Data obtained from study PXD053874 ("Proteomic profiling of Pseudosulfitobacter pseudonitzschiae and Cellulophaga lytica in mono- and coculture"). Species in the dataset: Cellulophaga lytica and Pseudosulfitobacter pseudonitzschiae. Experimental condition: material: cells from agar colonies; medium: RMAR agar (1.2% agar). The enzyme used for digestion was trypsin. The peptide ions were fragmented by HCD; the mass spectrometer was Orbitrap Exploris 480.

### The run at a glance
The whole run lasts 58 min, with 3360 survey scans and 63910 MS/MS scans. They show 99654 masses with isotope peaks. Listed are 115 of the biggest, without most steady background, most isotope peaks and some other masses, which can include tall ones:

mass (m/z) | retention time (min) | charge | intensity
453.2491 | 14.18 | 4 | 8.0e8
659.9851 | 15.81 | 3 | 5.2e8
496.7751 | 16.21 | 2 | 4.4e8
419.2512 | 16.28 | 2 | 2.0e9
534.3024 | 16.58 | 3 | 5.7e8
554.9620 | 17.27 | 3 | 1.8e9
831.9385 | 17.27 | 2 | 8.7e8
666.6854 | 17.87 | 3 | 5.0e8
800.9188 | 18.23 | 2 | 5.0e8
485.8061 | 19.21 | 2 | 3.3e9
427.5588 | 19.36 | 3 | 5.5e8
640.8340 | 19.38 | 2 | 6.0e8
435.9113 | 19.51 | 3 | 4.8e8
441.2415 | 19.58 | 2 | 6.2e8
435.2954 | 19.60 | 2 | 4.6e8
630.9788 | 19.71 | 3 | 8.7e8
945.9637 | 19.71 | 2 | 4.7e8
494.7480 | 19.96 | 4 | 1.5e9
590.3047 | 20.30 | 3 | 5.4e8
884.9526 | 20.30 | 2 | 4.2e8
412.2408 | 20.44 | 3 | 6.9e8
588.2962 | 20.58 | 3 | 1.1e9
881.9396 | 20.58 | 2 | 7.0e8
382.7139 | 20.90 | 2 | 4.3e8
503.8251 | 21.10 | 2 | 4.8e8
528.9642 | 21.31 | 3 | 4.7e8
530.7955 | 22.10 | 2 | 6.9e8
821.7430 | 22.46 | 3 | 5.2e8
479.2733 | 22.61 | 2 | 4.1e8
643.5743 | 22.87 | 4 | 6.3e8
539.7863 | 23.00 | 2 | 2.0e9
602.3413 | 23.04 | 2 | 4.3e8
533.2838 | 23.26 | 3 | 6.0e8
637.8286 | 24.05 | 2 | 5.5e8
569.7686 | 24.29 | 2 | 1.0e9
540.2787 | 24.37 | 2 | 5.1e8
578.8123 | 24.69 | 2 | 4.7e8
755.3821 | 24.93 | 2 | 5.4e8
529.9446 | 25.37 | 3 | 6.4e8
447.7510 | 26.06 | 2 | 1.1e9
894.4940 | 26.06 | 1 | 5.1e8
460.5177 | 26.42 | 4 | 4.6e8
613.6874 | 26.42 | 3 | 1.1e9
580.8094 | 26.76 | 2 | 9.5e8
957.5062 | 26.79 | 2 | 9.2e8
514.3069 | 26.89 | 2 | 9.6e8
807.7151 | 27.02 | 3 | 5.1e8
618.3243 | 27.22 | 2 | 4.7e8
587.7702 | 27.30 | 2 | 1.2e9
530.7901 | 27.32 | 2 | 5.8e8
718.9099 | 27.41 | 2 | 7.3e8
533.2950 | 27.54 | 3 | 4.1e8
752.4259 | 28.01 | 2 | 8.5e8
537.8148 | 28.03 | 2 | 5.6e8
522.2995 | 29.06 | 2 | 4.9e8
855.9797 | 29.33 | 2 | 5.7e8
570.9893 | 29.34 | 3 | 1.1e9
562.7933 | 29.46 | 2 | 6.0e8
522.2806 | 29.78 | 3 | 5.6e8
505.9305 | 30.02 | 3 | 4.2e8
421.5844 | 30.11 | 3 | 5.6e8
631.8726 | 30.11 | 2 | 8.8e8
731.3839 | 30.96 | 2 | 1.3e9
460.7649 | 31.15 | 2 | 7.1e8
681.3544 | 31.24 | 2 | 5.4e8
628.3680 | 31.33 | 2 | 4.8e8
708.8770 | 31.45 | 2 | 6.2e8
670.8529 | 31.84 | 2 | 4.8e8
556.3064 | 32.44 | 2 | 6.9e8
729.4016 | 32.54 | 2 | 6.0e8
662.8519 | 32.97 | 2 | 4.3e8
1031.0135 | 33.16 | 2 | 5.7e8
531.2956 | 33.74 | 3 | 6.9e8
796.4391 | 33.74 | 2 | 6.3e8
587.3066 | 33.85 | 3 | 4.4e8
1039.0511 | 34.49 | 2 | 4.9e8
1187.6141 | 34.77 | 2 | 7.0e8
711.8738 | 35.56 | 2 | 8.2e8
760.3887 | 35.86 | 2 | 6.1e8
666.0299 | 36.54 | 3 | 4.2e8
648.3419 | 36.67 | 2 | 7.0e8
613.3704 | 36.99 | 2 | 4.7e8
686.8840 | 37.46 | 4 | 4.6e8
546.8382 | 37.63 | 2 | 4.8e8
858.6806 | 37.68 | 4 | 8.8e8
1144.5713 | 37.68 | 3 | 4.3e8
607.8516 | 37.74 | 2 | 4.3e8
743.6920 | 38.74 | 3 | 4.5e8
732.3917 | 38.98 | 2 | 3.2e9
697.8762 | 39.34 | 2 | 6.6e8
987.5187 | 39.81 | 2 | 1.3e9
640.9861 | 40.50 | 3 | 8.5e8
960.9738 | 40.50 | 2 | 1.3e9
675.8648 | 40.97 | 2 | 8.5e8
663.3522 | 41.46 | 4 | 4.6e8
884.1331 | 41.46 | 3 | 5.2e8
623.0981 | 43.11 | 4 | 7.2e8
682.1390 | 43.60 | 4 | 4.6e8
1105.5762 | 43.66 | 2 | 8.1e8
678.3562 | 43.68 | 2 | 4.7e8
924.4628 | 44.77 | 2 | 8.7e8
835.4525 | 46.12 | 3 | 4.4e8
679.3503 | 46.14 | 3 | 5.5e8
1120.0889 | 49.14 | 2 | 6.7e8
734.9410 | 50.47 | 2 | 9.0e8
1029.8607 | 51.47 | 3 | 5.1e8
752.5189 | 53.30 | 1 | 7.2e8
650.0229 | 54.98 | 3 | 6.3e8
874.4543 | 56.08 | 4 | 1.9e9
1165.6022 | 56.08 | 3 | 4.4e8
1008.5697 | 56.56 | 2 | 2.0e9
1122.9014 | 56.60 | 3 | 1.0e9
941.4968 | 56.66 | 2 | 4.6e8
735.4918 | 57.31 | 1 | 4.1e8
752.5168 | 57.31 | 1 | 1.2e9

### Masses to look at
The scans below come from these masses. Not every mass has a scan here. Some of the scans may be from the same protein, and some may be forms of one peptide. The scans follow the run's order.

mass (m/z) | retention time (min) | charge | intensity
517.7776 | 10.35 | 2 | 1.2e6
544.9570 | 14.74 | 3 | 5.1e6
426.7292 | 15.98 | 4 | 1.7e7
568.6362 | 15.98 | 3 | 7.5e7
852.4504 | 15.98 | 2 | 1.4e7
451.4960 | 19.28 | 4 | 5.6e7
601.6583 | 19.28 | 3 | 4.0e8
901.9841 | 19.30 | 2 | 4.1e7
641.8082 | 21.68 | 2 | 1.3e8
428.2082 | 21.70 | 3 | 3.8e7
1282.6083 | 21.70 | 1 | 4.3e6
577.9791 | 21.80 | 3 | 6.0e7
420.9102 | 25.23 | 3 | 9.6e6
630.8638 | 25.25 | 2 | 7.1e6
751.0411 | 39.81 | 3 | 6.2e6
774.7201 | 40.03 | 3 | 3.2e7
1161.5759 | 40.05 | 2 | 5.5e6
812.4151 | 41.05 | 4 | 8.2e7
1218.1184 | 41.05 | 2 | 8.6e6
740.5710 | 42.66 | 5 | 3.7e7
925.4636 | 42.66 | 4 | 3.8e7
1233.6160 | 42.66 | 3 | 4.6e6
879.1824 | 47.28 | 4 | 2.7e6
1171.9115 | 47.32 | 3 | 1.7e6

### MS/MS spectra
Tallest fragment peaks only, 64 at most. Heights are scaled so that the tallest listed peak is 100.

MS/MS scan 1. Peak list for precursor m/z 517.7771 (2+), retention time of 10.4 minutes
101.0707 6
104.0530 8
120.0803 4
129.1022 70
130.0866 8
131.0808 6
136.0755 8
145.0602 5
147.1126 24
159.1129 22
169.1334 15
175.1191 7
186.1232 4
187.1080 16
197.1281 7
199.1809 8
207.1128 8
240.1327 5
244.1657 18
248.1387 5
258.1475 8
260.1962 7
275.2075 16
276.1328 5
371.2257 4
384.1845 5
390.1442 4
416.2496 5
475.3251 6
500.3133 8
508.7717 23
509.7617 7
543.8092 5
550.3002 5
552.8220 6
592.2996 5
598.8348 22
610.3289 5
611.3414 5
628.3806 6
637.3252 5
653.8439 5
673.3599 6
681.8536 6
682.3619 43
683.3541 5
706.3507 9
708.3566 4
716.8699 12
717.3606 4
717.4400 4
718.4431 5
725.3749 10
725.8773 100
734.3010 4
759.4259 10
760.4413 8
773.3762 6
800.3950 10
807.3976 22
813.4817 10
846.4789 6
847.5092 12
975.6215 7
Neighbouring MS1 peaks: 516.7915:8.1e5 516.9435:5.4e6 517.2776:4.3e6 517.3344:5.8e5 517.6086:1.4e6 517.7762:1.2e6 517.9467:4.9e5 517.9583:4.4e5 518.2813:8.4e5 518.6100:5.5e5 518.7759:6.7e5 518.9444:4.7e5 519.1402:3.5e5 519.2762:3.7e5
Fragment annotation:
y1: 147.11
y2: 244.17
y5: 500.31
y6: 628.38
y7: 759.43
b2: 276.13
y1-H2O: 129.10
y1-NH3: 130.09
y6-NH3: 611.34
b3-NH3: 390.14
b7-H2O: 773.38
a1: 101.07
a2: 248.14
precursor-H2O²⁺: 508.77
M immonium: 104.05
F immonium: 120.08
Candidate peptides:
#1 QFMQAGKPK (very high)

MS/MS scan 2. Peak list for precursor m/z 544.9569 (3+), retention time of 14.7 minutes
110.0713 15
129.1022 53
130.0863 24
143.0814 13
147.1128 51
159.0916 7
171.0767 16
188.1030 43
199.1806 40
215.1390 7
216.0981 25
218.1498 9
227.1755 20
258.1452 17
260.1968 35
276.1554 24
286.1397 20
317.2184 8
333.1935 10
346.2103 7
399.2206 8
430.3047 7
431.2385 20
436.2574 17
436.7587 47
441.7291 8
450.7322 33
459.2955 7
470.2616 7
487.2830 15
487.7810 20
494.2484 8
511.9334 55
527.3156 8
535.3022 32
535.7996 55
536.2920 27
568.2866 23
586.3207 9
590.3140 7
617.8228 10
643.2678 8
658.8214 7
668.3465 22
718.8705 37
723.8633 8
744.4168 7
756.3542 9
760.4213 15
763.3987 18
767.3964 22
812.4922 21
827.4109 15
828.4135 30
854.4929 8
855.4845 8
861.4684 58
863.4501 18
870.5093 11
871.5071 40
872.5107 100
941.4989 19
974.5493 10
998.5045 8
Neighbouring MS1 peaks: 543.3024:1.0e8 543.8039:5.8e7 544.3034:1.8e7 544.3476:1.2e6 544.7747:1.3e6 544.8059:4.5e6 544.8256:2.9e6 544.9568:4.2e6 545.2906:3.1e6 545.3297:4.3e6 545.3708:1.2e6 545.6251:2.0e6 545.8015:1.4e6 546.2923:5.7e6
Fragment annotation:
y1: 147.11
y2: 218.15
y3: 346.21
y4: 459.30
y8: 998.50
y9²⁺: 568.29
y10²⁺: 617.82
y11²⁺: 668.35
y12²⁺: 718.87
y13²⁺: 767.40
y13³⁺: 511.93
b4: 399.22
y1-H2O: 129.10
y1-NH3: 130.09
H immonium: 110.07
Candidate peptides:
#1 VPTTVHC[+71.0371]DHLIQAK (high)

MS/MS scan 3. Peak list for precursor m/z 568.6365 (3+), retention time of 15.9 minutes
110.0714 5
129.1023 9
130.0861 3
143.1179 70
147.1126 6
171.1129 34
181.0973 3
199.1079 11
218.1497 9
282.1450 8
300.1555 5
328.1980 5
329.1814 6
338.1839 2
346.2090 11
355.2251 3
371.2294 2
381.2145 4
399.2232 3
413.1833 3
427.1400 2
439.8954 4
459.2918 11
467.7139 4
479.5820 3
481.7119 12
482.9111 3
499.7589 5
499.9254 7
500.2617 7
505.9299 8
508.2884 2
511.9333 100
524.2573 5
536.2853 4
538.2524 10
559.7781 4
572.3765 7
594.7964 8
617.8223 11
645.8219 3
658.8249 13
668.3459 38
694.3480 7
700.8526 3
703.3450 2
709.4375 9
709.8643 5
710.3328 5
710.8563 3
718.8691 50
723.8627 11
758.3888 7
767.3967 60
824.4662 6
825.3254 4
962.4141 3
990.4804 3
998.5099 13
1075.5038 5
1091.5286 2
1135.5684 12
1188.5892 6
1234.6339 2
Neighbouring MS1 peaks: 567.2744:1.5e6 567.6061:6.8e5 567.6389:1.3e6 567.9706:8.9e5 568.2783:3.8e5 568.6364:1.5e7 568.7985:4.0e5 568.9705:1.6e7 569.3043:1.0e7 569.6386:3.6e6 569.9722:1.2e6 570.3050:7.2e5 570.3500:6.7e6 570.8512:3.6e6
Against scan 2, the neutral mass is about 71.04 Da heavier. The peaks in common include scan 2's y3, y4, y8, y10²⁺, y11²⁺, y12²⁺, y13²⁺ and y13³⁺.
Fragment annotation:
y1: 147.11
y2: 218.15
y3: 346.21
y4: 459.29
y5: 572.38
y6: 709.44
y6²⁺: 355.23
y7: 824.47
y8: 998.51
y8²⁺: 499.76
y9: 1135.57
y10: 1234.63
y10²⁺: 617.82
y11²⁺: 668.35
y12²⁺: 718.87
y12³⁺: 479.58
y13²⁺: 767.40
y13³⁺: 511.93
b2: 171.11
y1-H2O: 129.10
y1-NH3: 130.09
y3-H2O: 328.20
y3-NH3: 329.18
y9-NH3²⁺: 559.78
y12-H2O²⁺: 709.86
y13-H2O²⁺: 758.39
a2: 143.12
int PT-H2O: 181.10
int PT: 199.11
int PTT-H2O: 282.15
int PTT: 300.16
int TVH: 338.18
int VPTT: 399.22
int HC[+71.0371]D: 427.14
int PTTVH: 536.29
int PTTVHC[+71.0371]: 710.33
H immonium: 110.07
Candidate peptides:
#1 AVPTTVHC[+71.0371]DHLIQAK (high)

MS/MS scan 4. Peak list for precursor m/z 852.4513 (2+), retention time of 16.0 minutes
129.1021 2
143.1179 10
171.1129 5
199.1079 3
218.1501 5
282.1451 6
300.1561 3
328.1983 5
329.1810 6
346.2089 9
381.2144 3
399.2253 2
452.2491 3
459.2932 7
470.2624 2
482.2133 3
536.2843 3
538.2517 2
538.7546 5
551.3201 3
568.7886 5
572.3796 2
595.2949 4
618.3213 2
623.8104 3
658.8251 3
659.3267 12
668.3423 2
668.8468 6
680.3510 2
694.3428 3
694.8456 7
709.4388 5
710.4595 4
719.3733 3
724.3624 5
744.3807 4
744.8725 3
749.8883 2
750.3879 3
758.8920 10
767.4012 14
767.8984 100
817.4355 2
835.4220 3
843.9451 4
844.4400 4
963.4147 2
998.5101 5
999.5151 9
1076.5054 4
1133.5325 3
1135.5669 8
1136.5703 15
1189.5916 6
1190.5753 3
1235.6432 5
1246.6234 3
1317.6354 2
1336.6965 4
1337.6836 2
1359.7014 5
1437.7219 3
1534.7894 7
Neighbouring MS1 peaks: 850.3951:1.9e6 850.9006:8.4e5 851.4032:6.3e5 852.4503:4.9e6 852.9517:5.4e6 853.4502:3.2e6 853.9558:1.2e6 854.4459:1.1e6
The same neutral mass as scan 3, in a different charge state and at about the same time. The peaks in common include scan 3's y3, y4, y5, y6, y8, y9, y11²⁺ and y13²⁺.
Fragment annotation:
y2: 218.15
y3: 346.21
y4: 459.29
y5: 572.38
y6: 709.44
y8: 998.51
y9: 1135.57
y11²⁺: 668.34
y13²⁺: 767.40
b2: 171.11
b5: 470.26
y1-H2O: 129.10
y3-H2O: 328.20
y3-NH3: 329.18
y13-NH3²⁺: 758.89
b5-H2O: 452.25
b6-H2O: 551.32
a2: 143.12
precursor-NH3²⁺: 843.95
int PTT-H2O: 282.15
int PTT: 300.16
int VPTT: 399.23
int PTTVH: 536.28
precursor-NH3²⁺ isotope: 844.44
Candidate peptides:
#1 AVPTTVHC[+71.0371]DHLIQAK (high)

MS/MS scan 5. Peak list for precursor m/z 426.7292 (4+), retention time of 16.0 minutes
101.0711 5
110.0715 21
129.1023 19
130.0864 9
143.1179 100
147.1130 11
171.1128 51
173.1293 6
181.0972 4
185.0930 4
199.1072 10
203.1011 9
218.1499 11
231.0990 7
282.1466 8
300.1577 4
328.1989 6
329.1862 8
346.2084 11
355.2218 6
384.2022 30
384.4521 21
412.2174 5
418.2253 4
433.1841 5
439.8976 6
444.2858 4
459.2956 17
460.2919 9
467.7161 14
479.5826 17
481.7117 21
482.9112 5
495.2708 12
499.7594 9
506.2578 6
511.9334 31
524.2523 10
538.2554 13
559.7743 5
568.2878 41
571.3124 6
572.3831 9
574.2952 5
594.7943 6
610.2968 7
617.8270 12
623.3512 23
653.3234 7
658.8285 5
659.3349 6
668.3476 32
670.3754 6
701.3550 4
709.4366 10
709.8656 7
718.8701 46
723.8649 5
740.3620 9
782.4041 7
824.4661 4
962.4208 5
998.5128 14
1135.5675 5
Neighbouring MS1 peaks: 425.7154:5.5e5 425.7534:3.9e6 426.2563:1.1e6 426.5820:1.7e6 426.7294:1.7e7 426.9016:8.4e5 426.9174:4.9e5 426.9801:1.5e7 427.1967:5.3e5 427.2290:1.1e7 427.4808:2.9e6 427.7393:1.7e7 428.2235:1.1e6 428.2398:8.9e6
Same neutral mass as scan 3, in a different charge state and at about the same time. Shared peaks include that scan's y8, y8²⁺, y9, y10²⁺, y11²⁺, y12²⁺, y12³⁺ and y13³⁺.
Fragment annotation:
y1: 147.11
y2: 218.15
y3: 346.21
y4: 459.30
y5: 572.38
y6: 709.44
y6²⁺: 355.22
y7: 824.47
y8: 998.51
y8²⁺: 499.76
y9: 1135.57
y9²⁺: 568.29
y10²⁺: 617.83
y10³⁺: 412.22
y11²⁺: 668.35
y12²⁺: 718.87
y12³⁺: 479.58
y13³⁺: 511.93
y13⁴⁺: 384.20
b2: 171.11
y1-H2O: 129.10
y1-NH3: 130.09
y3-H2O: 328.20
y3-NH3: 329.19
y9-NH3²⁺: 559.77
y11-H2O²⁺: 659.33
y12-H2O²⁺: 709.87
a2: 143.12
int PT-H2O: 181.10
int TT-H2O: 185.09
int PT: 199.11
int TT: 203.10
int PTT-H2O: 282.15
int PTT: 300.16
Q immonium: 101.07
H immonium: 110.07
y13⁴⁺ isotope: 384.45
Candidate peptides:
#1 AVPTTVHC[+71.0371]DHLIQAK (high)

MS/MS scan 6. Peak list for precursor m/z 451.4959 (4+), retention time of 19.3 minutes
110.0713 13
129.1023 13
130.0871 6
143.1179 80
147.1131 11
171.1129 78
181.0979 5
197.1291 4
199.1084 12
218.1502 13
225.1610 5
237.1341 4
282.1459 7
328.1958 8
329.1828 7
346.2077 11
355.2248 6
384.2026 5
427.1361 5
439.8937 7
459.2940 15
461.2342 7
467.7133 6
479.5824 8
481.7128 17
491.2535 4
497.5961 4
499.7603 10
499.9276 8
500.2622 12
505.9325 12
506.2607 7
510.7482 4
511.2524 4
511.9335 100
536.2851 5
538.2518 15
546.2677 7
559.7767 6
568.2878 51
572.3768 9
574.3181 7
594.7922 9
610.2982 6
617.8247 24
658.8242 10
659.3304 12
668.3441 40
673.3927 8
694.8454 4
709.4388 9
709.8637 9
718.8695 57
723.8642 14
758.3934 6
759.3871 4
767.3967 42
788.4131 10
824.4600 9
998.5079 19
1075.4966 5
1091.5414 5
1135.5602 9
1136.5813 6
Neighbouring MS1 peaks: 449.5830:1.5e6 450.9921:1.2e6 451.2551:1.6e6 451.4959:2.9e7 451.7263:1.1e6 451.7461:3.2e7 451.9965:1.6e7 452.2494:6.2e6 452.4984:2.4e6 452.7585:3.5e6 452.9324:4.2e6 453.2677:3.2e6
Relative to scan 4, this peptide measures about 99.07 Da heavier. Recurring here: scan 4's y3, y4, y5, y6, y8, y9, y11²⁺ and y13²⁺.
Fragment annotation:
y1: 147.11
y2: 218.15
y3: 346.21
y4: 459.29
y5: 572.38
y6: 709.44
y6²⁺: 355.22
y7: 824.46
y8: 998.51
y8²⁺: 499.76
y9: 1135.56
y9²⁺: 568.29
y10²⁺: 617.82
y11²⁺: 668.34
y12²⁺: 718.87
y12³⁺: 479.58
y13²⁺: 767.40
y13³⁺: 511.93
y13⁴⁺: 384.20
b2: 171.11
y1-H2O: 129.10
y1-NH3: 130.09
y3-H2O: 328.20
y3-NH3: 329.18
y9-NH3²⁺: 559.78
y12-H2O²⁺: 709.86
y13-H2O²⁺: 758.39
a2: 143.12
int PT-H2O: 181.10
int VP: 197.13
int PT: 199.11
int VH: 237.13
int PTTVH: 536.29
H immonium: 110.07
y8²⁺ isotope: 500.26
Candidate peptides:
#1 VAVPTTVHC[+71.0371]DHLIQAK (high)
Probable second peptide in the scan: LDVLANEK (2+, m/z 451.25): y4 461.23, y5 574.32, y6 673.39, y7 788.41

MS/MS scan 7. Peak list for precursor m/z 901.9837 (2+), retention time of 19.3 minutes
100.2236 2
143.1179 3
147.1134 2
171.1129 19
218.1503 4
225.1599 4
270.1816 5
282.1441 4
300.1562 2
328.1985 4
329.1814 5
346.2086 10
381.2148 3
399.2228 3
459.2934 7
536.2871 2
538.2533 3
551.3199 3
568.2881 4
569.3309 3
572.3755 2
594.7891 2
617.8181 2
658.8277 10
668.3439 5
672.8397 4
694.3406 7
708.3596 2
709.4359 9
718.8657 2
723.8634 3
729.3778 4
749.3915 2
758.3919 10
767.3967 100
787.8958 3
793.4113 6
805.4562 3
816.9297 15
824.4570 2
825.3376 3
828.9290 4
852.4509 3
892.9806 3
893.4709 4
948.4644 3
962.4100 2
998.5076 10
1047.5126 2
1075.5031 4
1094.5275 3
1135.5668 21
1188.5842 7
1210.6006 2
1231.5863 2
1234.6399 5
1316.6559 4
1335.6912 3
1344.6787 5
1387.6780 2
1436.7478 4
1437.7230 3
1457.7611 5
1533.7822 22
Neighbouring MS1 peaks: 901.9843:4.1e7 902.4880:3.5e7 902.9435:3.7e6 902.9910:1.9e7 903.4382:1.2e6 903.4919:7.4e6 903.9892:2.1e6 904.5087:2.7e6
The same neutral mass as scan 6, in a different charge state and at about the same time. Shared peaks include scan 6's y7, y8, y9, y9²⁺, y10²⁺, y11²⁺, y12²⁺ and y13²⁺.
Fragment annotation:
y1: 147.11
y2: 218.15
y3: 346.21
y4: 459.29
y5: 572.38
y6: 709.44
y7: 824.46
y8: 998.51
y9: 1135.57
y9²⁺: 568.29
y10: 1234.64
y10²⁺: 617.82
y11: 1335.69
y11²⁺: 668.34
y12: 1436.75
y12²⁺: 718.87
y13: 1533.78
y13²⁺: 767.40
y14²⁺: 816.93
y15²⁺: 852.45
b2: 171.11
b3: 270.18
b6: 569.33
b8: 805.46
b10: 1094.53
b11: 1231.59
b12: 1344.68
b12²⁺: 672.84
b13: 1457.76
b13²⁺: 729.38
b14²⁺: 793.41
b15²⁺: 828.93
y3-H2O: 328.20
y3-NH3: 329.18
y13-H2O²⁺: 758.39
b6-H2O: 551.32
a2: 143.12
precursor-H2O²⁺: 892.98
precursor-NH3²⁺: 893.47
int PTT-H2O: 282.14
int PTT: 300.16
int VPTT: 399.22
Candidate peptides:
#1 VAVPTTVHC[+71.0371]DHLIQAK (high)

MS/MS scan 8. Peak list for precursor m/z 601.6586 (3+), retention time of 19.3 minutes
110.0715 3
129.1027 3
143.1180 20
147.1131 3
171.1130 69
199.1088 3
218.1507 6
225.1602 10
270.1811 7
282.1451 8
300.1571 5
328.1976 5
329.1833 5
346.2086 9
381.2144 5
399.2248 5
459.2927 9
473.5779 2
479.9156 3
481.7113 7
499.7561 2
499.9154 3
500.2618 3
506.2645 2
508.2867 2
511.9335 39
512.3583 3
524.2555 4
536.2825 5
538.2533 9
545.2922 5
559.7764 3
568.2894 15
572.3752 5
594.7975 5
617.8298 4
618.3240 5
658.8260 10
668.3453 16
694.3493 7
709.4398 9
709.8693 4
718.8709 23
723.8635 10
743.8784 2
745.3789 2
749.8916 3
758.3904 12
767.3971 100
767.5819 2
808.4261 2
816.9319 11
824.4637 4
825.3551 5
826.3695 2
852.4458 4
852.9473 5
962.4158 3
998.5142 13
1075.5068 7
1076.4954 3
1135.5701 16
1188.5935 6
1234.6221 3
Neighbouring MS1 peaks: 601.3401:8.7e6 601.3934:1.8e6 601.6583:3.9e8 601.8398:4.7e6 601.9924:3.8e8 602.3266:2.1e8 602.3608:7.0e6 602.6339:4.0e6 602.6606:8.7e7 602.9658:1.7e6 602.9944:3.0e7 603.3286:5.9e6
Same neutral mass as scan 6, at another charge and at about the same time. Recurring here: scan 6's y8²⁺, y9, y9²⁺, y10²⁺, y11²⁺, y12²⁺, y13²⁺ and y13³⁺.
Fragment annotation:
y1: 147.11
y2: 218.15
y3: 346.21
y4: 459.29
y5: 572.38
y6: 709.44
y7: 824.46
y8: 998.51
y8²⁺: 499.76
y9: 1135.57
y9²⁺: 568.29
y10²⁺: 617.83
y11²⁺: 668.35
y12²⁺: 718.87
y13²⁺: 767.40
y13³⁺: 511.93
y14²⁺: 816.93
y15²⁺: 852.45
b2: 171.11
b3: 270.18
y1-H2O: 129.10
y3-H2O: 328.20
y3-NH3: 329.18
y9-NH3²⁺: 559.78
y12-H2O²⁺: 709.87
y13-H2O²⁺: 758.39
y14-NH3²⁺: 808.43
a2: 143.12
int PT: 199.11
int PTT-H2O: 282.15
int PTT: 300.16
int VPTT: 399.22
int PTTVH: 536.28
H immonium: 110.07
y8²⁺ isotope: 500.26
y15²⁺ isotope: 852.95
Candidate peptides:
#1 VAVPTTVHC[+71.0371]DHLIQAK (high)

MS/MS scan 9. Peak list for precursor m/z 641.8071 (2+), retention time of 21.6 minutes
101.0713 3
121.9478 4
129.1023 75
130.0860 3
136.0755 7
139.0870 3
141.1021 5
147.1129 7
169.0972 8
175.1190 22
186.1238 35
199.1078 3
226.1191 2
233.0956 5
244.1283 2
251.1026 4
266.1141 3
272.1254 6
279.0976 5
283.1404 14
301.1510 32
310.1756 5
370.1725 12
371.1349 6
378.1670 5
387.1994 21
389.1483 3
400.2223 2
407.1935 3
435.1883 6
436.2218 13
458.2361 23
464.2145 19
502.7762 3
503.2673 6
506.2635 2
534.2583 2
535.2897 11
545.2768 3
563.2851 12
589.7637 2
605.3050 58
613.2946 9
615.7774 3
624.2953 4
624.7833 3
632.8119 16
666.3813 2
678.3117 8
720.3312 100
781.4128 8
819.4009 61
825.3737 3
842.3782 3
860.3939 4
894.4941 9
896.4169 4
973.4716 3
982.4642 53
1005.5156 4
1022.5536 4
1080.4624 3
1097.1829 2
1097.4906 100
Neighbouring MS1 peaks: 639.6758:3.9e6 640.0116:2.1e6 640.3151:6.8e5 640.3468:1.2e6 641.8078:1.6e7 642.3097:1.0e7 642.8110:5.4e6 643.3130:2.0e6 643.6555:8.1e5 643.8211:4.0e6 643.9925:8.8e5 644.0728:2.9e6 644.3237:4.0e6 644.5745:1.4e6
Fragment annotation:
y1: 175.12
y3: 387.20
y4: 458.24
y5: 605.31
y6: 720.33
y7: 819.40
y8: 982.46
y9: 1097.49
y10²⁺: 613.29
b2: 186.12
b3: 301.15
b4: 464.21
b5: 563.29
b6: 678.31
b7: 825.37
b8: 896.42
y3-NH3: 370.17
y9-NH3: 1080.46
b2-NH3: 169.10
b3-H2O: 283.14
b5-H2O: 545.28
a4: 436.22
a5: 535.29
int KD: 244.13
int DY-CO: 251.10
int DY: 279.10
int DYV: 378.17
int KDY: 407.19
int KDYV: 506.26
Y immonium: 136.08
Candidate peptides:
#1 GKDYVDFAPDR (very high)

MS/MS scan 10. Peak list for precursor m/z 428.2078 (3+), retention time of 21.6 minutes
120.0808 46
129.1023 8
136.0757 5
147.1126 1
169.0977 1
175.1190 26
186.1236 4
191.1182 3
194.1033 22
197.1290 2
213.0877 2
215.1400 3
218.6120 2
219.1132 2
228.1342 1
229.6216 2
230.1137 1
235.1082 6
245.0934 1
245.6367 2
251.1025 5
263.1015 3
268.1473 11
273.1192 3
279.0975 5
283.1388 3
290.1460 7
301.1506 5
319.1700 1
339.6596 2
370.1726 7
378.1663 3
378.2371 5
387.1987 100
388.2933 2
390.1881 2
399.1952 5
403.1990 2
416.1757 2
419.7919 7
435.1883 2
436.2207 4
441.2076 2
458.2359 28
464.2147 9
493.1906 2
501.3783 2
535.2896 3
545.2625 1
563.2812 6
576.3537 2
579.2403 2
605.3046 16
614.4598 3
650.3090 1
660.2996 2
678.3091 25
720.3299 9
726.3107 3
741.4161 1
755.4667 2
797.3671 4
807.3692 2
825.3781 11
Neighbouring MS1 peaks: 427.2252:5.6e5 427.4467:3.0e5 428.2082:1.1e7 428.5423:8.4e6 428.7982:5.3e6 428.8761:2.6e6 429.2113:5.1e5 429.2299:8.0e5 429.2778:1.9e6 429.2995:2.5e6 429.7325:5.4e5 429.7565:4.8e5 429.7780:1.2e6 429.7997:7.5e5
The same neutral mass as scan 9, in a different charge state and at about the same time. The peaks in common include scan 9's b5, b6, b7, y1, y3, y4, y5 and y6.
Fragment annotation:
y1: 175.12
y2: 290.15
y3: 387.20
y3²⁺: 194.10
y4: 458.24
y4²⁺: 229.62
y5: 605.30
y6: 720.33
b2: 186.12
b3: 301.15
b4: 464.21
b5: 563.28
b6: 678.31
b6²⁺: 339.66
b7: 825.38
y2-NH3: 273.12
y3-NH3: 370.17
y4-NH3: 441.21
b2-NH3: 169.10
b3-H2O: 283.14
b6-H2O: 660.30
b7-H2O: 807.37
a4: 436.22
a5: 535.29
int FA-CO: 191.12
int PD: 213.09
int FA: 219.11
int DF-CO: 235.11
int DY-CO: 251.10
int DF: 263.10
int DY: 279.10
int DYV: 378.17
int DYVD: 493.19
F immonium: 120.08
Y immonium: 136.08
Candidate peptides:
#1 GKDYVDFAPDR (very high)

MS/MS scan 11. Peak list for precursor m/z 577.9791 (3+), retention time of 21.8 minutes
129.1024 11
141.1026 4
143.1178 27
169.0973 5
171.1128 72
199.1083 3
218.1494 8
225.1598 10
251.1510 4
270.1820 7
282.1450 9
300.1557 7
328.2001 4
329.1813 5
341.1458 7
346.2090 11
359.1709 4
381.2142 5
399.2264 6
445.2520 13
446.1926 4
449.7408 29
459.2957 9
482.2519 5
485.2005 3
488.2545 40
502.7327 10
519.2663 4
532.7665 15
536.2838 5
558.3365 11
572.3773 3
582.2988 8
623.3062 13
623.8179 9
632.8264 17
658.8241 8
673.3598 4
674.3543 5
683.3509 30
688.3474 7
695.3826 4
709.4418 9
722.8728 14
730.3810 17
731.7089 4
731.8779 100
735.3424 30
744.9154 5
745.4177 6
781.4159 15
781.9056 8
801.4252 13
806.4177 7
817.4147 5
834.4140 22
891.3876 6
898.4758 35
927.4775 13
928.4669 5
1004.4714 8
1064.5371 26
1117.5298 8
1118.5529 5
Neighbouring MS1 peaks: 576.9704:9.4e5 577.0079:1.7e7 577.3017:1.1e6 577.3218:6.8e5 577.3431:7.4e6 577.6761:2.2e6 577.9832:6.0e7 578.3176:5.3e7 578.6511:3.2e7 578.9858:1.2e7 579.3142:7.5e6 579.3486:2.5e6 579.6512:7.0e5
Relative to scan 7, this peptide measures about 71.04 Da lighter. Recurring here: scan 7's b2, b3, y2, y3, y4, y5 and y6. Moved by the same mass, divided by the ion's charge: scan 7's y8 to 927.48, y9 to 1064.54, y9²⁺ to 532.77, y10²⁺ to 582.30, y11²⁺ to 632.83.
Fragment annotation:
y2: 218.15
y3: 346.21
y4: 459.30
y5: 572.38
y6: 709.44
y8: 927.48
y9: 1064.54
y9²⁺: 532.77
y10²⁺: 582.30
y11²⁺: 632.83
y12²⁺: 683.35
y13²⁺: 731.88
y13³⁺: 488.25
y14²⁺: 781.42
b2: 171.11
b3: 270.18
y1-H2O: 129.10
y3-H2O: 328.20
y3-NH3: 329.18
y11-H2O²⁺: 623.82
y12-H2O²⁺: 674.35
y13-H2O²⁺: 722.87
a2: 143.12
int PT: 199.11
int HL: 251.15
int PTT-H2O: 282.15
int PTT: 300.16
int VPTT: 399.23
int PTTVH: 536.28
Candidate peptides:
#1 VAVPTTVHCDHLIQAK (high)

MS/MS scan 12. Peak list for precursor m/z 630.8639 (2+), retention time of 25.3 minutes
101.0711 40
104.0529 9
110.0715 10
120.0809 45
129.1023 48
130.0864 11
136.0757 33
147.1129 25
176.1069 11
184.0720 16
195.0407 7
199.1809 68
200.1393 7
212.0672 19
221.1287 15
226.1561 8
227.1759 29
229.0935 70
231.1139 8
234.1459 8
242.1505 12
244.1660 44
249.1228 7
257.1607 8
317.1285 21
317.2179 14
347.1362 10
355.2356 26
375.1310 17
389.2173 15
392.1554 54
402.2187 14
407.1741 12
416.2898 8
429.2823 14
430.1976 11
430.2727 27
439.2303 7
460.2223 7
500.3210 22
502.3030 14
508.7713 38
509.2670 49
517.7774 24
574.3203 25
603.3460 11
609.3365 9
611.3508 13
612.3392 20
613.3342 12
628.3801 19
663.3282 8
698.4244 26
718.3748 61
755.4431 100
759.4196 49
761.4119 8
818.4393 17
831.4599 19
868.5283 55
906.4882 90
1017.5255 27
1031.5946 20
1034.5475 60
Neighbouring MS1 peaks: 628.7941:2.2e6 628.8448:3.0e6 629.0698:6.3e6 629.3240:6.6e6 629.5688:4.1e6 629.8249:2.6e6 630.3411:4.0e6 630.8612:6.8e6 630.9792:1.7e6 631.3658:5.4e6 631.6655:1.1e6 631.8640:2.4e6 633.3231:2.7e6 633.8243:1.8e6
Compared with scan 1, this peptide measures about 226.17 Da heavier. The peaks in common include scan 1's y1, y2, y5, y6 and y7. Moved by the same mass: that scan's b2 to 502.30 (b4 here).
Fragment annotation:
y1: 147.11
y2: 244.17
y4: 429.28
y5: 500.32
y6: 628.38
y7: 759.42
y8: 906.49
y9: 1034.55
y9²⁺: 517.78
y10²⁺: 574.32
b2: 227.18
b3: 355.24
b4: 502.30
y1-H2O: 129.10
y1-NH3: 130.09
y2-H2O: 226.16
y5-NH3²⁺: 242.15
y6-NH3: 611.35
y9-NH3: 1017.53
y9-NH3²⁺: 509.27
a2: 199.18
int AGK: 257.16
int LQF: 389.22
int QFM: 407.17
Q immonium: 101.07
M immonium: 104.05
F immonium: 120.08
Candidate peptides:
#1 LLQFMQAGKPK (very high)

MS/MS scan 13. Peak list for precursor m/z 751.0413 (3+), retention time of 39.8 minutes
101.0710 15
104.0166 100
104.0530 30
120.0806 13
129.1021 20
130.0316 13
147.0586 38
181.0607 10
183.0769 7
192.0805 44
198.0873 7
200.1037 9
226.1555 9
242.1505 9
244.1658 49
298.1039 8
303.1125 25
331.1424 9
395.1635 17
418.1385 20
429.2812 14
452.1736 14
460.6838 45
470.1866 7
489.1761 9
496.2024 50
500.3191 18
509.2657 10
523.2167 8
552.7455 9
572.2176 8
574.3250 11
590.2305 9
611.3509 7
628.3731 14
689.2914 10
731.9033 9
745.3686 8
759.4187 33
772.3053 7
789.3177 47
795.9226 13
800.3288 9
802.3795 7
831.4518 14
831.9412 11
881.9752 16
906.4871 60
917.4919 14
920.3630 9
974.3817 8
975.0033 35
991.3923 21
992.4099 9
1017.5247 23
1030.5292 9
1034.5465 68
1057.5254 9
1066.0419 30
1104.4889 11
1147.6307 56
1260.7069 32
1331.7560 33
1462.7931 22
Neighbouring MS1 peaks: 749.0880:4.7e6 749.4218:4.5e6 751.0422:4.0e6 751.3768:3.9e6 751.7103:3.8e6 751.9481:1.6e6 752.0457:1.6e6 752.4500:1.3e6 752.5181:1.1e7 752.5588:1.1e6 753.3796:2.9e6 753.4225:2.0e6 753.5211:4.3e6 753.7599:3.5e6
Against scan 12, the neutral mass is about 990.39 Da heavier. Recurring here: scan 12's y2, y4, y5, y6, y7, y8, y9 and y10²⁺.
Fragment annotation:
y2: 244.17
y4: 429.28
y5: 500.32
y6: 628.37
y7: 759.42
y8: 906.49
y9: 1034.55
y10: 1147.63
y10²⁺: 574.33
y11: 1260.71
y12: 1331.76
y13: 1462.79
y13²⁺: 731.90
y14²⁺: 795.92
y15²⁺: 831.45
y16²⁺: 881.98
y17²⁺: 917.49
y18²⁺: 975.00
b2: 303.11
b3: 418.14
b4: 489.18
b5: 590.23
b7: 789.32
b8: 920.36
b9: 991.39
b10: 1104.49
y1-H2O: 129.10
y2-H2O: 226.16
y5-NH3²⁺: 242.15
y6-NH3: 611.35
y9-NH3: 1017.52
y9-NH3²⁺: 509.27
y19-NH3²⁺: 1030.53
b5-H2O: 572.22
b7-NH3: 772.31
b9-NH3: 974.38
a1: 147.06
precursor-NH3³⁺: 745.37
int AQ: 200.10
int AQM: 331.14
Q immonium: 101.07
M immonium: 104.05
F immonium: 120.08
Candidate peptides:
#1 C[+71.0371]QDATAQMALLQFMQAGKPK (high)

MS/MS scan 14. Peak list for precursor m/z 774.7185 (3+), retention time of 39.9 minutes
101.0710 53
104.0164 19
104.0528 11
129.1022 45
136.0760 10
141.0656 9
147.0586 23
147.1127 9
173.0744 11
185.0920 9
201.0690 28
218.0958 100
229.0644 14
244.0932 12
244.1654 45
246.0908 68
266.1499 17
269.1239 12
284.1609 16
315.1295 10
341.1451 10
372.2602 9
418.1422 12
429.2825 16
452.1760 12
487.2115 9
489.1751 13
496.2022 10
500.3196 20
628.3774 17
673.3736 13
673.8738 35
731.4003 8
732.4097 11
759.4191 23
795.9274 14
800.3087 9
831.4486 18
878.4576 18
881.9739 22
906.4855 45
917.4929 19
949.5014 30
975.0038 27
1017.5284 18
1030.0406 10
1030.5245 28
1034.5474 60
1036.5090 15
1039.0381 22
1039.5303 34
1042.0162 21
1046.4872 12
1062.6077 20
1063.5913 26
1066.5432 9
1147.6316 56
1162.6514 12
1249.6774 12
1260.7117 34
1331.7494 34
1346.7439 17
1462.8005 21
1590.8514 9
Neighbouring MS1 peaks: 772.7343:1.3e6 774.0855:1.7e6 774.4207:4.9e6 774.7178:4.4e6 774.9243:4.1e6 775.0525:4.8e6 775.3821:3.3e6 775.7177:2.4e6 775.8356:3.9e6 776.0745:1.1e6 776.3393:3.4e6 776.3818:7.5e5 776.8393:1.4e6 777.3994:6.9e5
Against scan 13, the neutral mass is about 71.03 Da heavier. Shared peaks include scan 13's y11, y12, y13, y14²⁺, y15²⁺, y16²⁺, y17²⁺ and y18²⁺. Moved by the same mass: scan 13's b3 to 489.18 (b4 here).
Fragment annotation:
y1: 147.11
y2: 244.17
y3: 372.26
y4: 429.28
y5: 500.32
y6: 628.38
y7: 759.42
y8: 906.49
y9: 1034.55
y10: 1147.63
y11: 1260.71
y12: 1331.75
y13: 1462.80
y14: 1590.85
y14²⁺: 795.93
y15²⁺: 831.45
y16²⁺: 881.97
y17²⁺: 917.49
y18²⁺: 975.00
y19²⁺: 1039.04
b2: 246.09
b4: 489.18
y1-H2O: 129.10
y9-NH3: 1017.53
y19-NH3²⁺: 1030.52
a2: 218.10
int QD: 244.09
int QDA: 315.13
int C[+71.0371]QD: 418.14
Q immonium: 101.07
M immonium: 104.05
Candidate peptides:
#1 AC[+71.0371]QDATAQMALLQFMQAGKPK (high)

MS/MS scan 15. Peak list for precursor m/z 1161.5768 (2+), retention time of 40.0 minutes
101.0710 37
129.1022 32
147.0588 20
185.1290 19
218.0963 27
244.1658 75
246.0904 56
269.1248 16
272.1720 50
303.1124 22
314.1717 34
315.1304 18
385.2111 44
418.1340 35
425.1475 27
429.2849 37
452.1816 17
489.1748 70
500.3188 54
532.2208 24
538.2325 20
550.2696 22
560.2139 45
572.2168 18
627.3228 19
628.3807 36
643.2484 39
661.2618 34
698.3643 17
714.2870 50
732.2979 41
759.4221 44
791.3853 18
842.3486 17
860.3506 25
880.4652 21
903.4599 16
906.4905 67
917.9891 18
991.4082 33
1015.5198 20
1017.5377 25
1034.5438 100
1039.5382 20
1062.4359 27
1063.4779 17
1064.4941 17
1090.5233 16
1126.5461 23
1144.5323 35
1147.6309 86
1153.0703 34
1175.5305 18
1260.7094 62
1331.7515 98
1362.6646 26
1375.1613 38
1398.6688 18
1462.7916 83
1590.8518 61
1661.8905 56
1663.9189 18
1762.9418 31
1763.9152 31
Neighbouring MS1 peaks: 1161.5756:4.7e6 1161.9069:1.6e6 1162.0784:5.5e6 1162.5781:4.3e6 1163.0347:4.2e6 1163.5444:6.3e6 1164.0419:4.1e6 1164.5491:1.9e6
Same neutral mass as scan 14, in a different charge state and at about the same time. The peaks in common include that scan's y7, y8, y9, y10, y11, y12, y13 and y14.
Fragment annotation:
y2: 244.17
y4: 429.28
y5: 500.32
y6: 628.38
y7: 759.42
y8: 906.49
y9: 1034.54
y10: 1147.63
y11: 1260.71
y12: 1331.75
y13: 1462.79
y14: 1590.85
y15: 1661.89
y16: 1762.94
b2: 246.09
b4: 489.17
b5: 560.21
b6: 661.26
b7: 732.30
b8: 860.35
b9: 991.41
b10: 1062.44
b11: 1175.53
y1-H2O: 129.10
b6-H2O: 643.25
b7-H2O: 714.29
b8-H2O: 842.35
b13-H2O: 1398.67
a2: 218.10
a5: 532.22
precursor-NH3²⁺: 1153.07
int AL: 185.13
int C[+71.0371]Q: 303.11
int QDA: 315.13
Q immonium: 101.07
Candidate peptides:
#1 AC[+71.0371]QDATAQMALLQFMQAGKPK (high)

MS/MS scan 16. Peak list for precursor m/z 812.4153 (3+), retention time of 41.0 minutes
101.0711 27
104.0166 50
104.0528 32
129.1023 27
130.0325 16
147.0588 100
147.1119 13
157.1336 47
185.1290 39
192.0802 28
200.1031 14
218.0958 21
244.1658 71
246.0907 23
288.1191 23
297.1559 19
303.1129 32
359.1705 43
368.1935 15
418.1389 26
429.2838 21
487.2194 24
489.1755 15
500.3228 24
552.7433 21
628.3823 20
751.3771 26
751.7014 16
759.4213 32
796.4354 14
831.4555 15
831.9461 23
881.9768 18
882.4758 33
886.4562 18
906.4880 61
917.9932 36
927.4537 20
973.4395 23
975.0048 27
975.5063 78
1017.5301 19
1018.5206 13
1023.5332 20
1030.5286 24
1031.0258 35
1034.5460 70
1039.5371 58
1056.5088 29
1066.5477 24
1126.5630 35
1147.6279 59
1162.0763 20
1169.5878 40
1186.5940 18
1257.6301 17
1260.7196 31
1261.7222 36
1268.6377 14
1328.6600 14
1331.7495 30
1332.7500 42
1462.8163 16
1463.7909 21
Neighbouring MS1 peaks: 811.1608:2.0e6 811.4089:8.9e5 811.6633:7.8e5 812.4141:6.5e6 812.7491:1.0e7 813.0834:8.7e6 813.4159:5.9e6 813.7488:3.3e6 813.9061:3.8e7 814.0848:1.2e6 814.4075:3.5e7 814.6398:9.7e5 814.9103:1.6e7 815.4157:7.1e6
Against scan 15, this peptide measures about 113.09 Da heavier. The peaks in common include scan 15's y6, y7, y8, y9, y10, y11, y12 and y13. Moved by the same mass: that scan's b2 to 359.17 (b3 here), b8 to 973.44 (b9 here).
Fragment annotation:
y1: 147.11
y2: 244.17
y4: 429.28
y5: 500.32
y6: 628.38
y7: 759.42
y8: 906.49
y9: 1034.55
y10: 1147.63
y11: 1260.72
y12: 1331.75
y13: 1462.82
y15²⁺: 831.46
y16²⁺: 881.98
y18²⁺: 975.00
b2: 185.13
b3: 359.17
b9: 973.44
y1-H2O: 129.10
y9-NH3: 1017.53
y19-NH3²⁺: 1030.53
a2: 157.13
int DAT: 288.12
int C[+71.0371]QD: 418.14
int AC[+71.0371]QD: 489.18
Q immonium: 101.07
M immonium: 104.05
y16²⁺ isotope: 882.48
y19-NH3²⁺ isotope: 1031.03
y11 isotope: 1261.72
y12 isotope: 1332.75
Candidate peptides:
#1 IAC[+71.0371]QDATAQMALLQFMQAGKPK (high)

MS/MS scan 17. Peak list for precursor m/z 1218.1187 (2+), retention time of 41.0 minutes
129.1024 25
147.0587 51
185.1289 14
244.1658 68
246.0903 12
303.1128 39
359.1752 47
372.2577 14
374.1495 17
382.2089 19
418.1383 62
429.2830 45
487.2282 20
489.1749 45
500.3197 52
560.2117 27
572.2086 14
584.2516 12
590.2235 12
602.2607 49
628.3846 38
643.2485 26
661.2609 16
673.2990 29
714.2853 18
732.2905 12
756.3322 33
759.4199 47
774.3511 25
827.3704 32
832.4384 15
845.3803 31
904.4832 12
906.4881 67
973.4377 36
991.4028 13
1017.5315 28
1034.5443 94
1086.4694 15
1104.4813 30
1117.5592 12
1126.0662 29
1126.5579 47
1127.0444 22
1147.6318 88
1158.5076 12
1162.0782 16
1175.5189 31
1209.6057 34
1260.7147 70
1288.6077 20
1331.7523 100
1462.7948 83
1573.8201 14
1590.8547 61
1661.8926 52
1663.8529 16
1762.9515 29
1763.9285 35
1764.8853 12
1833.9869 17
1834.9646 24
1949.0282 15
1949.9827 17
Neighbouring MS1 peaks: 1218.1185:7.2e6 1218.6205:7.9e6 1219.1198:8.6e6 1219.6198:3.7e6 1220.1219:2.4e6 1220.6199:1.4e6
Same neutral mass as scan 16, in a different charge state and at about the same time. The peaks in common include that scan's y6, y7, y8, y9, y10, y11, y12 and y13.
Fragment annotation:
y2: 244.17
y3: 372.26
y4: 429.28
y5: 500.32
y6: 628.38
y7: 759.42
y8: 906.49
y9: 1034.54
y10: 1147.63
y11: 1260.71
y12: 1331.75
y13: 1462.79
y14: 1590.85
y15: 1661.89
y16: 1762.95
y17: 1833.99
y20²⁺: 1126.07
b2: 185.13
b3: 359.18
b5: 602.26
b6: 673.30
b7: 774.35
b8: 845.38
b9: 973.44
b10: 1104.48
b11: 1175.52
b12: 1288.61
y1-H2O: 129.10
y9-NH3: 1017.53
y14-NH3: 1573.82
b5-H2O: 584.25
b7-H2O: 756.33
b8-H2O: 827.37
b10-H2O: 1086.47
precursor-NH3²⁺: 1209.61
int AC[+71.0371]: 246.09
int C[+71.0371]Q: 303.11
int AC[+71.0371]Q: 374.15
int C[+71.0371]QD: 418.14
int AC[+71.0371]QD: 489.17
y20²⁺ isotope: 1126.56
Candidate peptides:
#1 IAC[+71.0371]QDATAQMALLQFMQAGKPK (high)

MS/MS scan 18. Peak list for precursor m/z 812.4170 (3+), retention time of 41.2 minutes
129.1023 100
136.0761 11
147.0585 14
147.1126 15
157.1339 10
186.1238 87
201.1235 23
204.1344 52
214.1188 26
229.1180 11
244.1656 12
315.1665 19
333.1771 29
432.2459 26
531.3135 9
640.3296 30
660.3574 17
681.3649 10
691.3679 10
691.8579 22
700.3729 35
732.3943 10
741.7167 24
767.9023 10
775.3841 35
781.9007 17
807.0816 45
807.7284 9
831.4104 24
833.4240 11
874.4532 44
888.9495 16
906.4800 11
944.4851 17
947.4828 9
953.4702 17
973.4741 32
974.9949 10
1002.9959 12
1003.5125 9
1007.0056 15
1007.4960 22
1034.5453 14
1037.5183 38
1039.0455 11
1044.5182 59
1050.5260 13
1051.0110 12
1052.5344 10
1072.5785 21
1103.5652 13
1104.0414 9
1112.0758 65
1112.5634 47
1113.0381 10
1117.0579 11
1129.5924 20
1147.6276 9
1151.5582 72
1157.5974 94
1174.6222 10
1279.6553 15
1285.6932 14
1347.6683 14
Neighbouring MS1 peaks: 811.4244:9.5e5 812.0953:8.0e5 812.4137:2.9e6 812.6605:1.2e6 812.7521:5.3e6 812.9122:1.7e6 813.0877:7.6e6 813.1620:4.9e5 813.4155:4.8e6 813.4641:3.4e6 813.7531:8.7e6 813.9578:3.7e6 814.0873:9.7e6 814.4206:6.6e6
The same precursor as scan 16 and at about the same time. The peaks in common include that scan's y1, y2, y8, y9, y10 and y18²⁺.
Fragment annotation:
y1: 147.11
y2: 244.17
y8: 906.48
y9: 1034.55
y10: 1147.63
y18²⁺: 974.99
y1-H2O: 129.10
y20-H2O²⁺: 1117.06
a2: 157.13
Candidate peptides:
#1 IAC[+71.0371]QDATAQMALLQFMQAGKPK (high)

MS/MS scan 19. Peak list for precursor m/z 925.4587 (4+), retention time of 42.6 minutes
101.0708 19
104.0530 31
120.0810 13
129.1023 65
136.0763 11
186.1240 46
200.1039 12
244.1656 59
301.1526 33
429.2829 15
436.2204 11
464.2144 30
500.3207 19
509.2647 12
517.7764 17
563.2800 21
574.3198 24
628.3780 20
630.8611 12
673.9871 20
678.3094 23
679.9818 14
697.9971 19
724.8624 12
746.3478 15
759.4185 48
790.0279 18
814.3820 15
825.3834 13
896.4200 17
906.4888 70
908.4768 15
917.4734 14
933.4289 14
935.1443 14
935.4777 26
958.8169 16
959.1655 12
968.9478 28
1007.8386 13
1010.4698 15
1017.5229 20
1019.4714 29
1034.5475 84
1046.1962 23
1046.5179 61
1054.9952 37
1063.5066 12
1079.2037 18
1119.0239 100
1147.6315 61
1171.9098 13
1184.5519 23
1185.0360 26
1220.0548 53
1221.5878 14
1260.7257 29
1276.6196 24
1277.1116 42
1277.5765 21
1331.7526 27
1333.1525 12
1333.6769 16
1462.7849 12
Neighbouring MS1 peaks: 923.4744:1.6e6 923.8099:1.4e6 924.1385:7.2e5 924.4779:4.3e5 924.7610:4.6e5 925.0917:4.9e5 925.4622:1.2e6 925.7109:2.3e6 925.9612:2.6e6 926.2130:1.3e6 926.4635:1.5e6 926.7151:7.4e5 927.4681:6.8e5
Relative to scan 18, the neutral mass is about 1263.58 Da heavier. The peaks in common include that scan's y2, y8, y9 and y10.
Fragment annotation:
y2: 244.17
y4: 429.28
y5: 500.32
y6: 628.38
y7: 759.42
y8: 906.49
y9: 1034.55
y9²⁺: 517.78
y10: 1147.63
y10²⁺: 574.32
y11: 1260.73
y11²⁺: 630.86
y12: 1331.75
y13: 1462.78
y25³⁺: 935.14
y26³⁺: 958.82
y27³⁺: 1007.84
y28³⁺: 1046.20
y29³⁺: 1079.20
y31³⁺: 1171.91
b2: 186.12
b3: 301.15
b4: 464.21
b5: 563.28
b6: 678.31
b7: 825.38
b8: 896.42
b13²⁺: 724.86
b16²⁺: 933.43
b17²⁺: 968.95
b18²⁺: 1019.47
b18³⁺: 679.98
b19²⁺: 1055.00
b20²⁺: 1119.02
b20³⁺: 746.35
b21²⁺: 1184.55
b21³⁺: 790.03
b22²⁺: 1220.05
b24²⁺: 1333.15
y1-H2O: 129.10
y9-NH3: 1017.52
y9-NH3²⁺: 509.26
y17-H2O²⁺: 908.48
b18-H2O²⁺: 1010.47
a4: 436.22
int AQ: 200.10
Q immonium: 101.07
M immonium: 104.05
F immonium: 120.08
Y immonium: 136.08
y25³⁺ isotope: 935.48
Candidate peptides:
#1 GKDYVDFAPDRIAC[+71.0371]QDATAQMALLQFMQAGKPK (high)

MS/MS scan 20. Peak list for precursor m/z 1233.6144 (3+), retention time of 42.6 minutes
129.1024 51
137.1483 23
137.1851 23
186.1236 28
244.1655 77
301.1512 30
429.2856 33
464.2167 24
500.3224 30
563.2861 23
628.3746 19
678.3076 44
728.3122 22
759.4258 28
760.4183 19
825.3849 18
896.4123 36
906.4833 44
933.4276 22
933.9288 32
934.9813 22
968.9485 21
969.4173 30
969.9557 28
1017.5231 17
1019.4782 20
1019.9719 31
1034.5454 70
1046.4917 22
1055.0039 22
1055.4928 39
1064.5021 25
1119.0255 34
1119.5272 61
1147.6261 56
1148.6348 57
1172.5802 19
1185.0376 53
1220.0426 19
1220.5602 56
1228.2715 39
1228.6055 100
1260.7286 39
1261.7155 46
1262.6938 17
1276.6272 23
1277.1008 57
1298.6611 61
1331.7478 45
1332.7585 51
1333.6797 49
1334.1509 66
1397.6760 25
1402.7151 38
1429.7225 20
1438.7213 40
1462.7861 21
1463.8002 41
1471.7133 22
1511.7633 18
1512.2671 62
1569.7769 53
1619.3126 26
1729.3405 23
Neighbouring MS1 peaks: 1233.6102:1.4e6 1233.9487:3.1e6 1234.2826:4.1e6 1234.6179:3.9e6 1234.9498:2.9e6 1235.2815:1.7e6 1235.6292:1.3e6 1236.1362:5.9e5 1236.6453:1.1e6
Same neutral mass as scan 19, in a different charge state and at about the same time. Shared peaks include that scan's y6, y7, y8, y9, y10, y11, y12 and y13.
Fragment annotation:
y2: 244.17
y4: 429.29
y5: 500.32
y6: 628.37
y7: 759.43
y8: 906.48
y9: 1034.55
y10: 1147.63
y11: 1260.73
y12: 1331.75
y13: 1462.79
b2: 186.12
b3: 301.15
b4: 464.22
b5: 563.29
b6: 678.31
b7: 825.38
b8: 896.41
b16²⁺: 933.43
b17²⁺: 968.95
b18²⁺: 1019.48
b19²⁺: 1055.00
b20²⁺: 1119.03
b22²⁺: 1220.04
y1-H2O: 129.10
y9-NH3: 1017.52
b19-NH3²⁺: 1046.49
b16²⁺ isotope: 933.93
b18²⁺ isotope: 1019.97
b20²⁺ isotope: 1119.53
y10 isotope: 1148.63
y12 isotope: 1332.76
Candidate peptides:
#1 GKDYVDFAPDRIAC[+71.0371]QDATAQMALLQFMQAGKPK (high)

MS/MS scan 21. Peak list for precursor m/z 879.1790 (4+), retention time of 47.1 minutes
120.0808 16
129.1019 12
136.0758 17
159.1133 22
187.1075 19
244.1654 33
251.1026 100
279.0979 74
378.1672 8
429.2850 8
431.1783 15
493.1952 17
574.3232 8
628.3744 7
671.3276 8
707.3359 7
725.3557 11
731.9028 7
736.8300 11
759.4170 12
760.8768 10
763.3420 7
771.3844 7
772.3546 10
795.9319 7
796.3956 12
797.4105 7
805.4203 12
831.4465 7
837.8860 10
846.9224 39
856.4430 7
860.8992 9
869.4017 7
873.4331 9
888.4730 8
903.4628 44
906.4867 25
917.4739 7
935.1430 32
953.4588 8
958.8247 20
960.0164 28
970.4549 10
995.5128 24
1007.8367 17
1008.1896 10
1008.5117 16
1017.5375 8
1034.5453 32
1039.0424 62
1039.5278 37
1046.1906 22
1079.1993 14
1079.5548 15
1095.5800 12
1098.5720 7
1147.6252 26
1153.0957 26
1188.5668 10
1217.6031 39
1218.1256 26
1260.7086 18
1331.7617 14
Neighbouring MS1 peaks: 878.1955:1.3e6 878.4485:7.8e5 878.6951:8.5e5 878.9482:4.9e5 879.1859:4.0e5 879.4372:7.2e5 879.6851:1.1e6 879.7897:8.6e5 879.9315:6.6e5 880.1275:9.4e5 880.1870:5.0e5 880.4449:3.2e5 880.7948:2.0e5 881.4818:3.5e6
Relative to scan 19, this peptide measures about 185.12 Da lighter. Shared peaks include that scan's y10²⁺, y11, y12, y25³⁺, y26³⁺, y27³⁺, y28³⁺ and y29³⁺. Shifted by that mass: scan 19's b4 to 279.10 (b2 here), b5 to 378.17 (b3 here), b6 to 493.20 (b4 here).
Fragment annotation:
y2: 244.17
y4: 429.29
y6: 628.37
y7: 759.42
y8: 906.49
y9: 1034.55
y10: 1147.63
y10²⁺: 574.32
y11: 1260.71
y12: 1331.76
y13²⁺: 731.90
y14²⁺: 795.93
y15²⁺: 831.45
y17²⁺: 917.47
y19²⁺: 1039.04
y22²⁺: 1218.13
y25³⁺: 935.14
y26³⁺: 958.82
y27³⁺: 1007.84
y28³⁺: 1046.19
y29³⁺: 1079.20
b2: 279.10
b3: 378.17
b4: 493.20
y1-H2O: 129.10
y9-NH3: 1017.54
a2: 251.10
F immonium: 120.08
Y immonium: 136.08
Candidate peptides:
#1 DYVDFAPDRIAC[+71.0371]QDATAQMALLQFMQAGKPK (high)

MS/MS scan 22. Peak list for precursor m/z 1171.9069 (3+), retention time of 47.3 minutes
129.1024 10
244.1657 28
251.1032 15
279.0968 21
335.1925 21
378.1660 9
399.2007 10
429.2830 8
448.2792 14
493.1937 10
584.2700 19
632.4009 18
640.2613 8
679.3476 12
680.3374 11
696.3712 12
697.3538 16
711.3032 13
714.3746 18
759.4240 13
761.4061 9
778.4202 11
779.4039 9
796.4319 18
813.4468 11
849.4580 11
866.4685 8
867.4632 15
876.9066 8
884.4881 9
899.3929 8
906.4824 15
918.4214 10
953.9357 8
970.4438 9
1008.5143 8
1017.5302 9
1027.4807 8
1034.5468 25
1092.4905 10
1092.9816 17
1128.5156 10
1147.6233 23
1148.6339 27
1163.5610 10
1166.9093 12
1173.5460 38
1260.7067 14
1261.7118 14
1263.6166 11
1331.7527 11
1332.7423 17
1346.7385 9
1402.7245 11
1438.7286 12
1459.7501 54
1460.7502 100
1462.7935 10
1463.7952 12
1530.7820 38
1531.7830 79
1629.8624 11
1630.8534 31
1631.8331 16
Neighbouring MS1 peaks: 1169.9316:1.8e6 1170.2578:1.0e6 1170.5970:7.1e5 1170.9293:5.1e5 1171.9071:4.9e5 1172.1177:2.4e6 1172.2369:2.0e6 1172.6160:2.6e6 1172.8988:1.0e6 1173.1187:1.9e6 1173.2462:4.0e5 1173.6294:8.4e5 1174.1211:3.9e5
The same neutral mass as scan 21, at another charge and at about the same time. Recurring here: that scan's y2, y4, y7, y8, y9, y10, y11 and y12.
Fragment annotation:
y2: 244.17
y4: 429.28
y7: 759.42
y8: 906.48
y9: 1034.55
y10: 1147.62
y11: 1260.71
y12: 1331.75
y13: 1462.79
b2: 279.10
b3: 378.17
b4: 493.19
b5: 640.26
b6: 711.30
y1-H2O: 129.10
y9-NH3: 1017.53
a2: 251.10
y10 isotope: 1148.63
y11 isotope: 1261.71
y13 isotope: 1463.80
Candidate peptides:
#1 DYVDFAPDRIAC[+71.0371]QDATAQMALLQFMQAGKPK (high)
Probable second peptide in the scan: TTLGNNLVAPDTNDWVALITSK (2+, m/z 1172.11): y3 335.19, y4 448.28, y6 632.40, b7 714.37, b8 813.45, b9 884.49, y13 1459.75, y14 1530.78

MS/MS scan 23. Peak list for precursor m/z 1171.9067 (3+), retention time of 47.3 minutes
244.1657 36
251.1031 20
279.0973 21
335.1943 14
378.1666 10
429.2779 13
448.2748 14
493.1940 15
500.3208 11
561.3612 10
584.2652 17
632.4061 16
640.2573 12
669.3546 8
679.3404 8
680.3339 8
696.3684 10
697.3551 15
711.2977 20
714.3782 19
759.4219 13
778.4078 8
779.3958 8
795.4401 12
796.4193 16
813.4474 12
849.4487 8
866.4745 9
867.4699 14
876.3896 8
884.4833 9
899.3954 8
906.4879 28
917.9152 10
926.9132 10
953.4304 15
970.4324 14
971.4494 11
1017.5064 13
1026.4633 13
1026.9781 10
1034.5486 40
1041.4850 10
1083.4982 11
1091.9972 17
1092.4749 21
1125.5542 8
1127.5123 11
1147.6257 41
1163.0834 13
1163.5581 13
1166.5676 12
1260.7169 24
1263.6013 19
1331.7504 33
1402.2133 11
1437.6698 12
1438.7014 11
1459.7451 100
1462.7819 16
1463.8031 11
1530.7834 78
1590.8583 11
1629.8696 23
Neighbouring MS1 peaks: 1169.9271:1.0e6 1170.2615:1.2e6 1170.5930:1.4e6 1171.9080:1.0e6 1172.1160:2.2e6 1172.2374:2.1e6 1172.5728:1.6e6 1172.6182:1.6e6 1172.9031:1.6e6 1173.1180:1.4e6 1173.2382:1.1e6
Same precursor as scan 22 and at about the same time. Recurring here: scan 22's y4, y7, y8, y9, y10, y11, y12 and y13.
Fragment annotation:
y2: 244.17
y4: 429.28
y5: 500.32
y7: 759.42
y8: 906.49
y9: 1034.55
y10: 1147.63
y11: 1260.72
y12: 1331.75
y13: 1462.78
y14: 1590.86
y25²⁺: 1402.21
b2: 279.10
b3: 378.17
b4: 493.19
b5: 640.26
b6: 711.30
b11: 1263.60
b15²⁺: 876.39
b16²⁺: 926.91
b18²⁺: 1026.46
b19²⁺: 1092.00
b20²⁺: 1127.51
y9-NH3: 1017.51
b16-H2O²⁺: 917.92
b17-H2O²⁺: 953.43
a2: 251.10
Candidate peptides:
#1 DYVDFAPDRIAC[+71.0371]QDATAQMALLQFMQAGKPK (high)
Probable second peptide in the scan: TTLGNNLVAPDTNDWVALITSK (2+, m/z 1172.11): y3 335.19, y4 448.27, y5 561.36, b7 714.38, b8 813.45, b9 884.48, y13 1459.75, y14 1530.78

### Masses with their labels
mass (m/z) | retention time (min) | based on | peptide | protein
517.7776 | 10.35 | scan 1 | QFMQAGKPK | Aconitate hydratase A (F0R9H9)
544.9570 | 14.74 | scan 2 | VPTTVHC[+71.0371]DHLIQAK | Aconitate hydratase A (F0R9H9)
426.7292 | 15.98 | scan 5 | AVPTTVHC[+71.0371]DHLIQAK | Aconitate hydratase A (F0R9H9)
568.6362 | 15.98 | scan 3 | AVPTTVHC[+71.0371]DHLIQAK | Aconitate hydratase A (F0R9H9)
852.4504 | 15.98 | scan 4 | AVPTTVHC[+71.0371]DHLIQAK | Aconitate hydratase A (F0R9H9)
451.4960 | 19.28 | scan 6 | VAVPTTVHC[+71.0371]DHLIQAK | Aconitate hydratase A (F0R9H9)
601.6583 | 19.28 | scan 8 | VAVPTTVHC[+71.0371]DHLIQAK | Aconitate hydratase A (F0R9H9)
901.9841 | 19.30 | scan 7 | VAVPTTVHC[+71.0371]DHLIQAK | Aconitate hydratase A (F0R9H9)
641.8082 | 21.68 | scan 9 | GKDYVDFAPDR | Aconitate hydratase A (F0R9H9)
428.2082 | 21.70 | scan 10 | GKDYVDFAPDR | Aconitate hydratase A (F0R9H9)
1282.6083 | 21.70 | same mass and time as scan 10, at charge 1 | GKDYVDFAPDR | Aconitate hydratase A (F0R9H9)
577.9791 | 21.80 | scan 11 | VAVPTTVHCDHLIQAK | Aconitate hydratase A (F0R9H9)
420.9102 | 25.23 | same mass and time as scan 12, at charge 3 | LLQFMQAGKPK | Aconitate hydratase A (F0R9H9)
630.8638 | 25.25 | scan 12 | LLQFMQAGKPK | Aconitate hydratase A (F0R9H9)
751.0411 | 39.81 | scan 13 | C[+71.0371]QDATAQMALLQFMQAGKPK | Aconitate hydratase A (F0R9H9)
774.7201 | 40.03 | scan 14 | AC[+71.0371]QDATAQMALLQFMQAGKPK | Aconitate hydratase A (F0R9H9)
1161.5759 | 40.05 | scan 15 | AC[+71.0371]QDATAQMALLQFMQAGKPK | Aconitate hydratase A (F0R9H9)
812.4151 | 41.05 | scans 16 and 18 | IAC[+71.0371]QDATAQMALLQFMQAGKPK | Aconitate hydratase A (F0R9H9)
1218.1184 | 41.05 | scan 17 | IAC[+71.0371]QDATAQMALLQFMQAGKPK | Aconitate hydratase A (F0R9H9)
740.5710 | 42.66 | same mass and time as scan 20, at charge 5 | GKDYVDFAPDRIAC[+71.0371]QDATAQMALLQFMQAGKPK | Aconitate hydratase A (F0R9H9)
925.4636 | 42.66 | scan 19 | GKDYVDFAPDRIAC[+71.0371]QDATAQMALLQFMQAGKPK | Aconitate hydratase A (F0R9H9)
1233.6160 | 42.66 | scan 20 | GKDYVDFAPDRIAC[+71.0371]QDATAQMALLQFMQAGKPK | Aconitate hydratase A (F0R9H9)
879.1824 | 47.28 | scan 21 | DYVDFAPDRIAC[+71.0371]QDATAQMALLQFMQAGKPK | Aconitate hydratase A (F0R9H9)
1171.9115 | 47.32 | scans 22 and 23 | DYVDFAPDRIAC[+71.0371]QDATAQMALLQFMQAGKPK | Aconitate hydratase A (F0R9H9)

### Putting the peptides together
- Scans 1, 2, 3, 4, 5, 6, 7, 8, 9, 10, 11, 12, 13, 14, 15, 16, 17, 18, 19, 20, 21, 22 and 23: 11 peptides of Aconitate hydratase A (Celly_0466, F0R9H9). These scans cover residues 53-101 of its 755 residues.